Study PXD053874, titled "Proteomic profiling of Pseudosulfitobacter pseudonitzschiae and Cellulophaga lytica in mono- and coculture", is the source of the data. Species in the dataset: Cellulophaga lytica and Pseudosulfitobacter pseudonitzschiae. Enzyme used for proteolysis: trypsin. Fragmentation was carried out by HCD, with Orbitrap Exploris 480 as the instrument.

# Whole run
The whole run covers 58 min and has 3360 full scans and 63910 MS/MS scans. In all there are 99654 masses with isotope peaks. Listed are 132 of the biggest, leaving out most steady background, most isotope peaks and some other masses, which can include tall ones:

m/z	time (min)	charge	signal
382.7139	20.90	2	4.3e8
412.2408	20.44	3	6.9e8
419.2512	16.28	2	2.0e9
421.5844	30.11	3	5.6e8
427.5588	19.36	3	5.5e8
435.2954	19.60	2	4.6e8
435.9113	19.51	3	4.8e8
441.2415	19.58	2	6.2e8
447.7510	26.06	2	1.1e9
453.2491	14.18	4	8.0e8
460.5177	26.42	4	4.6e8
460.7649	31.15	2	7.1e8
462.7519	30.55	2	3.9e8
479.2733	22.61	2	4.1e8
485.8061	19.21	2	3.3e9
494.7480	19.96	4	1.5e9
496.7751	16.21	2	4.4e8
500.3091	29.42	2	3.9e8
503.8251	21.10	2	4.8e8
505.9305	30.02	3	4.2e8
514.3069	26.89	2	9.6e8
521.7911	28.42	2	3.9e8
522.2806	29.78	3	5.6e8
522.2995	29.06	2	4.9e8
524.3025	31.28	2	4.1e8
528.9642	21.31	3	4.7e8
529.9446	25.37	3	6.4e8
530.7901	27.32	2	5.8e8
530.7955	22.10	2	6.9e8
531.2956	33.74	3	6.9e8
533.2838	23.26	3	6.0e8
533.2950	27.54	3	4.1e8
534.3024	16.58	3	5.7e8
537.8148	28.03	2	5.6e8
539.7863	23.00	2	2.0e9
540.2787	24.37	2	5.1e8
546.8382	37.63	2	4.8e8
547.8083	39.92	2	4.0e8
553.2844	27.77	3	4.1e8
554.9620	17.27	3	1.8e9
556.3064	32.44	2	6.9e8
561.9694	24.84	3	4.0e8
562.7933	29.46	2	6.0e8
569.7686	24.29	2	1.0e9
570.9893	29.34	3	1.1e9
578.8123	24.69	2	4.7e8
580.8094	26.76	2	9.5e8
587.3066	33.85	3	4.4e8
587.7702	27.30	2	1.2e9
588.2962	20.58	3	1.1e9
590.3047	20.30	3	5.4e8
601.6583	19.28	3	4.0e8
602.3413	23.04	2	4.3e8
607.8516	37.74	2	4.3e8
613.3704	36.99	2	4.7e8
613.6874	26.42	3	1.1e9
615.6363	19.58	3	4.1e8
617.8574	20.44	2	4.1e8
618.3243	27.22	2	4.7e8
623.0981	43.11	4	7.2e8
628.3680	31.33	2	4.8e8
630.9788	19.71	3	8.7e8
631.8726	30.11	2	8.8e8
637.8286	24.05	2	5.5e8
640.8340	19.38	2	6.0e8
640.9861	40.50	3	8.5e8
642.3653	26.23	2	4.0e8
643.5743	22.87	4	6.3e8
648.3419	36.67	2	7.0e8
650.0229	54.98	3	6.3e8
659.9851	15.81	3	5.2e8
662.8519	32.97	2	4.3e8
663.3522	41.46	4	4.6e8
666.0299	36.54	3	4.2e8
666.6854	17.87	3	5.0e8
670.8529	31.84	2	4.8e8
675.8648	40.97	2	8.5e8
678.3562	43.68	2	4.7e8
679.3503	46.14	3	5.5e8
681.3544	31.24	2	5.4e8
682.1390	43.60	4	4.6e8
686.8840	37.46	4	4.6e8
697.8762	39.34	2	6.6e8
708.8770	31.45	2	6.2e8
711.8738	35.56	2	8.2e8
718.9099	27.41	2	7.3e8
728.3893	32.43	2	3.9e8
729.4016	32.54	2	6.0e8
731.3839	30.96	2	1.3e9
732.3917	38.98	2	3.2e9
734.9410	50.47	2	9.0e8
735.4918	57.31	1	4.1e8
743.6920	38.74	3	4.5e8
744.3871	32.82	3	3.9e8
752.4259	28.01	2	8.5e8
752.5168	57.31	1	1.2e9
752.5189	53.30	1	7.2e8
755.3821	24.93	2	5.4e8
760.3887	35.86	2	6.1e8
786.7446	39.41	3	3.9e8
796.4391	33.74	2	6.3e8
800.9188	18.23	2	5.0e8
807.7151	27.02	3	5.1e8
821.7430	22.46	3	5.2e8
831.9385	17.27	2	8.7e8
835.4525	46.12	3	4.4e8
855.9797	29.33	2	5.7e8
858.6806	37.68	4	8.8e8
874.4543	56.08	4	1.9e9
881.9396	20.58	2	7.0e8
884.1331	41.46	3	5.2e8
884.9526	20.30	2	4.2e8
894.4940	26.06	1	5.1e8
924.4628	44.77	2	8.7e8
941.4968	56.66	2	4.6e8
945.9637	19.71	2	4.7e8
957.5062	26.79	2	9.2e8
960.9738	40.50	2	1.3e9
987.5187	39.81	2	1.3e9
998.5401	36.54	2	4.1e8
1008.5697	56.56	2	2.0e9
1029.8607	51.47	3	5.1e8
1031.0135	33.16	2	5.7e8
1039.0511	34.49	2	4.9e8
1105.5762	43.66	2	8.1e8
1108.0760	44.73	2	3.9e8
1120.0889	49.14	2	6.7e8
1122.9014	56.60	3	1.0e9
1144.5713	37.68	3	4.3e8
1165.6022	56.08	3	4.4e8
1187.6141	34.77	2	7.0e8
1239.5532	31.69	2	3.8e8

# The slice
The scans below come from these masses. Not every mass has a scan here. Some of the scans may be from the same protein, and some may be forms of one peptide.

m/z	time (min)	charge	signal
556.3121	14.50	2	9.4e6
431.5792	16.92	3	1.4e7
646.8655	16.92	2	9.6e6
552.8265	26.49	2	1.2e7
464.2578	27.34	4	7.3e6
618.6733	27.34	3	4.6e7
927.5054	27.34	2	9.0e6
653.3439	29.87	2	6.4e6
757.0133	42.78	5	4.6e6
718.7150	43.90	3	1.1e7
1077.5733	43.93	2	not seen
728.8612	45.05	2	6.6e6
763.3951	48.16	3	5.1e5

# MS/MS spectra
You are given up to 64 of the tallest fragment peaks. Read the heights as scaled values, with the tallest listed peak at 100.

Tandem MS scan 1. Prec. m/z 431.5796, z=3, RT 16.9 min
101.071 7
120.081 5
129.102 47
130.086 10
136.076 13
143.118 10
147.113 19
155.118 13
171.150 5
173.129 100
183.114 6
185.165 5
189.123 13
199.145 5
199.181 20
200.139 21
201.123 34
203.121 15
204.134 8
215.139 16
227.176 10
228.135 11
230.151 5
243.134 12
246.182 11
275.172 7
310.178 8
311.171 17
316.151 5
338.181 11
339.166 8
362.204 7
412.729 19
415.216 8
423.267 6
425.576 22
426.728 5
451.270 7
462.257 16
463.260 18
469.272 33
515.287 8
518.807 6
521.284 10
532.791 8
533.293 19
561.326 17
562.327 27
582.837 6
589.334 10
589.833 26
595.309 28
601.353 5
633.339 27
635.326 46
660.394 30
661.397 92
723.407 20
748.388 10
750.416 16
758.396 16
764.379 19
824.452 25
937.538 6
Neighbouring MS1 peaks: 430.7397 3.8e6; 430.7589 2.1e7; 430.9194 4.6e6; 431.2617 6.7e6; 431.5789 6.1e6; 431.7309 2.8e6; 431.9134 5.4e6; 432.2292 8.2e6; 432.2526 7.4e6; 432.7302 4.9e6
Matched peaks: {"a1": 101.071, "y1-H2O": 129.102, "y1-NH3": 130.086, "Imm-Y": 136.076, "y1": 147.113, "internal GAV": 228.135, "y2": 310.178, "b4-H2O": 338.181, "b4-NH3": 339.166, "y6 2+": 362.204, "y7 2+": 412.729, "y3": 423.267, "precursor-H2O 3+": 425.576, "b9-H2O 2+": 426.728, "b5-H2O": 451.270, "b5": 469.272, "y9 2+": 518.807, "y11 2+": 582.837, "y5": 595.309, "y6": 723.407, "y7": 824.452, "y8": 937.538}
First choice: QGAVITKGDLYK
Certainty: 99%

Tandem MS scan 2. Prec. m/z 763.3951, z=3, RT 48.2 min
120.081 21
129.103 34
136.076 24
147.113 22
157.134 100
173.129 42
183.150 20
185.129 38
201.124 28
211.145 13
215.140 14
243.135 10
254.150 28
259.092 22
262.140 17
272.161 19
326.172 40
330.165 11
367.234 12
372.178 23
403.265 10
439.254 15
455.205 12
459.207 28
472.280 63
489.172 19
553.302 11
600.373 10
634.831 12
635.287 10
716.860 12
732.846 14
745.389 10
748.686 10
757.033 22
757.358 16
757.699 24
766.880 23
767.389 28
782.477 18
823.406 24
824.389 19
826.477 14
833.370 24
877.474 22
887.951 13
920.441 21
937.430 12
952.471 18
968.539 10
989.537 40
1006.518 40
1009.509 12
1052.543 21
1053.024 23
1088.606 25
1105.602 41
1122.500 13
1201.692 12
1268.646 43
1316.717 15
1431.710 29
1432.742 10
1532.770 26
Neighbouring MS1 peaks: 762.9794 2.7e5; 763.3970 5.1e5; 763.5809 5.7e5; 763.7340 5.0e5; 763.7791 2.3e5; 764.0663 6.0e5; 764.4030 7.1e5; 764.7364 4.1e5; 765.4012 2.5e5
Matched peaks: {"y1-H2O": 129.103, "Imm-Y": 136.076, "y1": 147.113, "a2": 157.134, "internal LS-CO": 173.129, "internal PL-CO": 183.150, "b2": 185.129, "internal LS": 201.124, "internal PL": 211.145, "internal IT": 215.140, "internal LE": 243.135, "b3-H2O": 254.150, "internal EE": 259.092, "y2": 262.140, "b3": 272.161, "internal PLD": 326.172, "internal SLE": 330.165, "b4-H2O": 367.234, "internal LEE": 372.178, "internal SLEE": 459.207, "y4": 472.280, "y9 2+": 553.302, "y5": 600.373, "y10 2+": 634.831, "y12 2+": 766.880, "y12 2+ M+1": 767.389, "y7": 877.474, "y14 2+": 887.951, "y15 2+": 952.471, "y8": 1006.518, "y17 2+": 1052.543, "y9": 1105.602, "y10": 1268.646, "y11": 1431.710, "y12": 1532.770}
First choice: ALSLEEITYYVENYKPLDK
Certainty: 99%

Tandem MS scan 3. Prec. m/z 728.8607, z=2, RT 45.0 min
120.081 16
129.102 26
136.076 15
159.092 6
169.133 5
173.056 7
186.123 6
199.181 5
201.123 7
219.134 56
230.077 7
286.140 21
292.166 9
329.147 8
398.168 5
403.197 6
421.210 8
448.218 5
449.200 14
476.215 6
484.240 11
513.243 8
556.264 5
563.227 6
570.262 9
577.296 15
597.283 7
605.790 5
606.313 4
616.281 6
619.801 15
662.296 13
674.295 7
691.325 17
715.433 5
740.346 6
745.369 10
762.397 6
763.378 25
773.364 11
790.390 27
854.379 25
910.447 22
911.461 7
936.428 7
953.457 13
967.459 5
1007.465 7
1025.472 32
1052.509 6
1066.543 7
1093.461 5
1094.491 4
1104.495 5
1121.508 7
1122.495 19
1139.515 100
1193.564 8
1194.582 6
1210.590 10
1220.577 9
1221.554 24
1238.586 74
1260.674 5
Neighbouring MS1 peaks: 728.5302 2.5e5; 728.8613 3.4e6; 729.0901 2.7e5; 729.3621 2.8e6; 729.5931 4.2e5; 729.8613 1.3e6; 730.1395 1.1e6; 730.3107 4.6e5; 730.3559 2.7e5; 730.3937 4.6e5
Matched peaks: {"Imm-F": 120.081, "Imm-Y": 136.076, "Imm-W": 159.092, "b2": 173.056, "y2-H2O": 201.123, "y2": 219.134, "internal DN": 230.077, "b3": 286.140, "internal YK": 292.166, "internal DNV": 329.147, "a4": 421.210, "b4": 449.200, "internal FDNV": 476.215, "b8 2+": 513.243, "internal WFDN": 563.227, "b9 2+": 570.262, "b5": 577.296, "b10 2+": 619.801, "b6-H2O": 745.369, "b6": 763.378, "b7": 910.447, "b8-H2O": 1007.465, "b8": 1025.472, "b9-H2O": 1121.508, "b9-NH3": 1122.495, "b9": 1139.515, "a10": 1210.590, "b10-H2O": 1220.577, "b10-NH3": 1221.554, "b10": 1238.586}
First choice: GDLYKWFDNVIS
Certainty: 99%

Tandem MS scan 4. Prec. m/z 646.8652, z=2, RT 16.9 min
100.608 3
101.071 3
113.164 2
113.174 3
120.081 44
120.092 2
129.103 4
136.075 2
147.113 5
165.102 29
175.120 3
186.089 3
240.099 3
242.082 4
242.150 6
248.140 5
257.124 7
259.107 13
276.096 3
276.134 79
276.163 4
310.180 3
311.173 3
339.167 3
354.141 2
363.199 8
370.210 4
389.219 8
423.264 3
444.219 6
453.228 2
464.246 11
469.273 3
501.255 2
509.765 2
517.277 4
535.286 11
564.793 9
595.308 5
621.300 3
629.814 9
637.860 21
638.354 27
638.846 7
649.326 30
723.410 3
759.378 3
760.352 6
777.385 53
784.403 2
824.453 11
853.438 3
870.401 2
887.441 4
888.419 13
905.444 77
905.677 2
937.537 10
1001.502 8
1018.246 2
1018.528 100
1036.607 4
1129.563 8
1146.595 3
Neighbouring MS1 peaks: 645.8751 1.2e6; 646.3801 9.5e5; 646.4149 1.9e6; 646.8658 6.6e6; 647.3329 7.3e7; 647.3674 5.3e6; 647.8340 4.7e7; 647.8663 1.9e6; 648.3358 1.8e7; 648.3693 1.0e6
The same neutral mass as scan 1, in a different charge state and at about the same time. Recurring here: scan 1's b5, y1, y2, y3, y5, y6, y7 and y8.
Matched peaks: {"a1": 101.071, "y1-H2O": 129.103, "Imm-Y": 136.075, "y1": 147.113, "b2": 186.089, "b3-NH3": 240.099, "b3": 257.124, "y2": 310.180, "b4-NH3": 339.167, "y3": 423.264, "b5": 469.273, "y5": 595.308, "precursor-H2O 2+": 637.860, "precursor-NH3 2+": 638.354, "y6": 723.410, "y7": 824.453, "b9-NH3": 853.438, "y8": 937.537, "y9": 1036.607, "b11": 1146.595}
First choice: QGAVITKGDLYK
Certainty: 99%
Another precursor seems to contribute: FQIQQNATSTR, charge 2, m/z 647.33; its peaks: y1 175.120, b2 276.134, y3 363.199, b3 389.219, y4 464.246, b4 517.277, y5 535.286, y6 649.326, b6 759.378, y7 777.385, y8 905.444, y9 1018.528

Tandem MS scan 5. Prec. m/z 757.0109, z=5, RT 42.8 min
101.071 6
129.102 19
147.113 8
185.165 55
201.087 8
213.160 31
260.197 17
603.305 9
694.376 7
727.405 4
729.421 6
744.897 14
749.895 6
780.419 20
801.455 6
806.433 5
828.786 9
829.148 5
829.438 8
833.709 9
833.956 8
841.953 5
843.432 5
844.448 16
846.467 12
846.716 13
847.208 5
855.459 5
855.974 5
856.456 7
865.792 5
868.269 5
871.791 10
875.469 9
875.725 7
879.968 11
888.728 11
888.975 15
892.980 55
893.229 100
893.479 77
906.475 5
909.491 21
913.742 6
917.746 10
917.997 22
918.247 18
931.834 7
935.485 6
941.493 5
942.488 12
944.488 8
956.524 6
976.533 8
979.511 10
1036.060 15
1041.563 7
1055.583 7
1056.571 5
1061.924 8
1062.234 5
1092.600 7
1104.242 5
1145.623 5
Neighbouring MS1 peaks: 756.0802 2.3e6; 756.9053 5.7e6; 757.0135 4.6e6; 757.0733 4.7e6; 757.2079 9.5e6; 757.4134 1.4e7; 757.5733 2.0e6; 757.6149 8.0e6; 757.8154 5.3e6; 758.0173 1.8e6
Matched peaks: none made
First choice: no peptide assigned

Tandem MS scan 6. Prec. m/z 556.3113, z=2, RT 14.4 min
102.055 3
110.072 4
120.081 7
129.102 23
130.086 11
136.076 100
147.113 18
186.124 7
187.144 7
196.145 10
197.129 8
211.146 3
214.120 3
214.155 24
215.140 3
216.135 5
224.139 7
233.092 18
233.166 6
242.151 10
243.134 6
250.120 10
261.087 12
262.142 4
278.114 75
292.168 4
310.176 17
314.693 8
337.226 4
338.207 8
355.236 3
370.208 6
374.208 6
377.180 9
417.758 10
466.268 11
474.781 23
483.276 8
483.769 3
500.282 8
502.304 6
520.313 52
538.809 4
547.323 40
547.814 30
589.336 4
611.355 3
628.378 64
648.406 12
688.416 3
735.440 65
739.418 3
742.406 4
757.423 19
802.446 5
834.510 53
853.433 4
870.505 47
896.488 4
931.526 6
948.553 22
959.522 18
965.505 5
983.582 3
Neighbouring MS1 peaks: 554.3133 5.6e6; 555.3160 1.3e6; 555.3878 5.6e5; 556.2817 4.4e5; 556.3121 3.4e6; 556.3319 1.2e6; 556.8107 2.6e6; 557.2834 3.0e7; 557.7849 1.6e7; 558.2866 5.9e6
Matched peaks: {"y1-H2O": 129.102, "y1-NH3": 130.086, "Imm-Y": 136.076, "y1": 147.113, "internal NV-CO": 186.124, "internal PI": 211.146, "internal NV": 214.120, "internal SK": 216.135, "a2": 250.120, "b2-NH3": 261.087, "b2": 278.114, "y2-H2O": 292.168, "y2": 310.176, "internal PIY": 374.208, "b3": 377.180, "y7 2+": 417.758, "y8-NH3 2+": 466.268, "y8 2+": 474.781, "y4-H2O": 502.304, "y4": 520.313, "y5": 648.406, "y6": 735.440, "b7": 802.446, "y7": 834.510, "y8-NH3": 931.526, "y8": 948.553, "b8": 965.505}
First choice: YNVSKPIYK
Certainty: 99%
Another precursor seems to contribute: QILEPVERK, charge 2, m/z 556.33; its peaks: b2 242.151, b3 355.236, y5 628.378, y6 757.423, y7 870.505, y8 983.582

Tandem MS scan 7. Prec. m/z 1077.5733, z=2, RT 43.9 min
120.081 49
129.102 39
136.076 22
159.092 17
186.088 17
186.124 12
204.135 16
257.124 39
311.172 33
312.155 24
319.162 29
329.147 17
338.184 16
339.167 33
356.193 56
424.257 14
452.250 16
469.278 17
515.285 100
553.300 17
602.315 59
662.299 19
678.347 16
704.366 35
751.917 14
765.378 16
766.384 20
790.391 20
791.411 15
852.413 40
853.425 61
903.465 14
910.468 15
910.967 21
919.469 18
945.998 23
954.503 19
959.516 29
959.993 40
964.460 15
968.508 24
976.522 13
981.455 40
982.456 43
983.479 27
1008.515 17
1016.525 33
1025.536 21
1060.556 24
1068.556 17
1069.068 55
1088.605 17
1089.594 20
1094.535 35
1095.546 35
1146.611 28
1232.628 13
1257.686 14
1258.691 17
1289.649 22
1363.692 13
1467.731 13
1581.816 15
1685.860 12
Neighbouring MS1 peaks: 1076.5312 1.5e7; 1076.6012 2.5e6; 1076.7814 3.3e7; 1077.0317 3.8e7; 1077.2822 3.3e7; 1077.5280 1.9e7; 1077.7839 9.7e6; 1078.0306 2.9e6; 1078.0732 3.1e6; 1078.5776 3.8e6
Relative to scan 1, the neutral mass is about 861.42 Da heavier. Shared peaks include scan 1's b5. Shifted by that mass: that scan's y1 to 1008.515 (y8 here), y7 to 1685.860 (y14 here).
Matched peaks: {"Imm-F": 120.081, "Imm-Y": 136.076, "Imm-W": 159.092, "b2": 186.088, "b3": 257.124, "internal DNV": 329.147, "b4-H2O": 338.184, "b4-NH3": 339.167, "b4": 356.193, "b5-NH3": 452.250, "b5": 469.278, "b6-NH3": 553.300, "b17-NH3 2+": 959.993, "b17 2+": 968.508, "y17-NH3 2+": 976.522, "y8": 1008.515, "b18-NH3 2+": 1016.525, "precursor-H2O 2+": 1068.556, "b11": 1146.611, "b12-NH3": 1257.686, "b12-NH3 M+1": 1258.691, "y14": 1685.860}
First choice: QGAVITKGDLYKWFDNVIS
Certainty: 90%

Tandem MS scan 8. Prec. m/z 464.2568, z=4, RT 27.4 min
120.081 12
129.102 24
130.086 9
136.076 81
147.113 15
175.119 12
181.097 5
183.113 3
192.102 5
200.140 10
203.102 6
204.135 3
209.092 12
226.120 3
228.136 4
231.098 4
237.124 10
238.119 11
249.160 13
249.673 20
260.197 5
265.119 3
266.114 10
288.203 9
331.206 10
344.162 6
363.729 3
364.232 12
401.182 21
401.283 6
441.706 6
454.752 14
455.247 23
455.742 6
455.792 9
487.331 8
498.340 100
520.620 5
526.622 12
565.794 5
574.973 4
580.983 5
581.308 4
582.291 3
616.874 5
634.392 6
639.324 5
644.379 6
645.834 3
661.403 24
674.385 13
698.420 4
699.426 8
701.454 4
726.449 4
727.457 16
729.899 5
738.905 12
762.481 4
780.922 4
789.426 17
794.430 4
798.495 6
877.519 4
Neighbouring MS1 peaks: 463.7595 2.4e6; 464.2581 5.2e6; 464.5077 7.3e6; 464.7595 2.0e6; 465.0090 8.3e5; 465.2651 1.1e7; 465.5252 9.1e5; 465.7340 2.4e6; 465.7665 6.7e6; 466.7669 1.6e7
Matched peaks: {"Imm-F": 120.081, "y1-H2O": 129.102, "y1-NH3": 130.086, "Imm-Y": 136.076, "y1": 147.113, "a2": 249.160, "y2": 260.197, "y4": 487.331, "y13 3+": 526.622, "y14 3+": 580.983, "y10 2+": 616.874, "y5": 634.392, "y11 2+": 674.385, "y12-H2O 2+": 729.899, "y12 2+": 738.905, "y6": 762.481, "y13-NH3 2+": 780.922, "y13 2+": 789.426, "y7": 877.519}
First choice: IYTEDKNLDKFNLIK
Certainty: 99%

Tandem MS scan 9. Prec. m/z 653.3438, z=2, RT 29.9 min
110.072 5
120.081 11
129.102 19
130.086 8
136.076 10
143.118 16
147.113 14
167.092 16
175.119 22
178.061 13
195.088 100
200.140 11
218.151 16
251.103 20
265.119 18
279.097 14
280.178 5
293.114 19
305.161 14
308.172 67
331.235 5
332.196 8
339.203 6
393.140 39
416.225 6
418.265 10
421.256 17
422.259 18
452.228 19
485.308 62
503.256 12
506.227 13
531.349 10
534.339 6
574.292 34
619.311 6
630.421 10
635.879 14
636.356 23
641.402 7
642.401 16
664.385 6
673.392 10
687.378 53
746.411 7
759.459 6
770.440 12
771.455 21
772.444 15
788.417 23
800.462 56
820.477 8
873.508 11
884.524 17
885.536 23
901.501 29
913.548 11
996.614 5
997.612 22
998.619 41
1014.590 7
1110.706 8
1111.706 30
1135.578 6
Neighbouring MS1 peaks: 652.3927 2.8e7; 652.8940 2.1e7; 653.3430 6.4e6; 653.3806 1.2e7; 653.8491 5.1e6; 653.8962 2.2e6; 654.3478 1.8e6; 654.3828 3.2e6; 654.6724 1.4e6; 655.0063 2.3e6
Matched peaks: {"Imm-Y": 136.076, "y1": 175.119, "a2": 251.103, "b2": 279.097, "b3": 393.140, "y4": 416.225, "y5": 503.256, "b4": 506.227, "y6": 574.292, "b5": 619.311, "y7": 687.378, "y8": 800.462, "y9": 913.548}
First choice: DYNIILASGSPR
Certainty: 99%
Another precursor seems to contribute: GHILLEGVPGLAK, charge 2, m/z 652.39; its peaks: y1 147.113, b2 195.088, y2 218.151, b3 308.172, y3 331.235, b4 421.256, y5 485.308, b5 534.339, y7 641.402, y8 770.440, y10 996.614

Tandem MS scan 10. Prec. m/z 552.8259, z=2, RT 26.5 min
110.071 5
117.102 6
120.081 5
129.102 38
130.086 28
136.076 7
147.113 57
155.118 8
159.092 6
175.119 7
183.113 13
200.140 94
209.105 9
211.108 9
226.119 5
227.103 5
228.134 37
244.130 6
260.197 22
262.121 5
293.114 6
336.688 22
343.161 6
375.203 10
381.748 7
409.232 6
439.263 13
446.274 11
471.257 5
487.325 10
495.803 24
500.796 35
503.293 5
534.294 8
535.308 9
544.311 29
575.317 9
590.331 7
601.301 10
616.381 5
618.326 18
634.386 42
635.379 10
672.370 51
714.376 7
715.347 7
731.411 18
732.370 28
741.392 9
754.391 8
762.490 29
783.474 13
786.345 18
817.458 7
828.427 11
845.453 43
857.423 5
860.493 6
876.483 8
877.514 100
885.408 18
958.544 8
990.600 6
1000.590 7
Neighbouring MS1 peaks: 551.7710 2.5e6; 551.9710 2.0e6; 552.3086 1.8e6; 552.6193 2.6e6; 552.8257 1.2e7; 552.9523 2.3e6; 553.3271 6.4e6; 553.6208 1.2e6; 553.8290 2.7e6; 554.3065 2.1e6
Compared with scan 8, the neutral mass is about 749.36 Da lighter. Shared peaks include that scan's y1, y2, y4, y6 and y7.
Matched peaks: {"Imm-F": 120.081, "y1-H2O": 129.102, "y1-NH3": 130.086, "y1": 147.113, "a2": 200.140, "b2-NH3": 211.108, "b2": 228.134, "internal DK": 244.130, "y2": 260.197, "internal FN": 262.121, "b3": 343.161, "internal FNL": 375.203, "y6 2+": 381.748, "y7 2+": 439.263, "b4": 471.257, "y4": 487.325, "y8 2+": 495.803, "precursor-NH3 2+": 544.311, "a5": 590.331, "b5-NH3": 601.301, "b5": 618.326, "b6-NH3": 715.347, "b6": 732.370, "y6": 762.490, "a7": 817.458, "b7-NH3": 828.427, "b7": 845.453, "y7-NH3": 860.493, "y7": 877.514, "b8": 958.544, "y8": 990.600}
First choice: NLDKFNLIK
Certainty: 99%

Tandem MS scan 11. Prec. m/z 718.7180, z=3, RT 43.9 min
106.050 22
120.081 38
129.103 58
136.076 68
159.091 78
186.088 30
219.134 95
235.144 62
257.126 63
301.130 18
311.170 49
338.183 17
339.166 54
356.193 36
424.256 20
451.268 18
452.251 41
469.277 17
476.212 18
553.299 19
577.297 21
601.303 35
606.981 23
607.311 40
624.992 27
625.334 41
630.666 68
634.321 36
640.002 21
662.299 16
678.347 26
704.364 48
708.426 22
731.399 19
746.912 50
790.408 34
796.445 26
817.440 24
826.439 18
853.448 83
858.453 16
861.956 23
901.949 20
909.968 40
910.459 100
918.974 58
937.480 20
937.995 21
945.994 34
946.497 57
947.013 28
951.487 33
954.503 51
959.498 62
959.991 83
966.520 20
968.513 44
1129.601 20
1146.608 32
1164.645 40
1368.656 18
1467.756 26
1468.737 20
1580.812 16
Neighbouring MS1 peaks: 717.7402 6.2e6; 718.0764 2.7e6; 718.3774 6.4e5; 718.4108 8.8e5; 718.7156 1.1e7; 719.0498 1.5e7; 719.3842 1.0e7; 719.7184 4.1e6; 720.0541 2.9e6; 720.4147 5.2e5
The same neutral mass as scan 7, in a different charge state and at about the same time. Recurring here: scan 7's b2, b3, b4, b5, b11 and b17 2+.
Matched peaks: {"y1": 106.050, "Imm-F": 120.081, "Imm-Y": 136.076, "Imm-W": 159.091, "b2": 186.088, "y2": 219.134, "b3": 257.126, "b4-H2O": 338.183, "b4-NH3": 339.166, "b4": 356.193, "b5-H2O": 451.268, "b5-NH3": 452.251, "b5": 469.277, "internal FDNV": 476.212, "b6-NH3": 553.299, "y9-H2O 2+": 577.297, "y10-NH3 2+": 634.321, "b9-NH3": 853.448, "b15 2+": 861.956, "b16-H2O 2+": 909.968, "b16-NH3 2+": 910.459, "b16 2+": 918.974, "b17-H2O 2+": 959.498, "b17-NH3 2+": 959.991, "b10-NH3": 966.520, "b17 2+": 968.513, "b11-NH3": 1129.601, "b11": 1146.608}
First choice: QGAVITKGDLYKWFDNVIS
Certainty: 99%

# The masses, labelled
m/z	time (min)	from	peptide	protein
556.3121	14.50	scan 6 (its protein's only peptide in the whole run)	YNVSKPIYK	Integral membrane protein (F0REA2) (rests on one peptide)
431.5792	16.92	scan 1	QGAVITKGDLYK	Histidyl-tRNA synthetase (F0RHN3)
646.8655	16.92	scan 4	QGAVITKGDLYK	Histidyl-tRNA synthetase (F0RHN3)
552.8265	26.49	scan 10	NLDKFNLIK	Histidyl-tRNA synthetase (F0RHN3)
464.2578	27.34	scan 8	IYTEDKNLDKFNLIK	Histidyl-tRNA synthetase (F0RHN3)
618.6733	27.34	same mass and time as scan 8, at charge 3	IYTEDKNLDKFNLIK	Histidyl-tRNA synthetase (F0RHN3)
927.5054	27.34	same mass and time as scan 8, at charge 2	IYTEDKNLDKFNLIK	Histidyl-tRNA synthetase (F0RHN3)
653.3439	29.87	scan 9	DYNIILASGSPR	dTTP/UTP pyrophosphatase (F0RE14)
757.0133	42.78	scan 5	not assigned	-
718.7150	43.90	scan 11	QGAVITKGDLYKWFDNVIS	Histidyl-tRNA synthetase (F0RHN3)
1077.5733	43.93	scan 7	QGAVITKGDLYKWFDNVIS	Histidyl-tRNA synthetase (F0RHN3)
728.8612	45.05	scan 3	GDLYKWFDNVIS	Histidyl-tRNA synthetase (F0RHN3)
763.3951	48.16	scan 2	ALSLEEITYYVENYKPLDK	dTTP/UTP pyrophosphatase (F0RE14)

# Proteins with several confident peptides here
- Scans 1, 3, 4, 7, 8, 10 and 11: 5 peptides of Histidyl-tRNA synthetase (Celly_0307, F0RHN3). These scans cover residues 123-156 of its 156 residues.
- Scans 2 and 9: 2 peptides of dTTP/UTP pyrophosphatase (Celly_3152, F0RE14). These scans cover residues 8-19 and 135-153 of its 196 residues.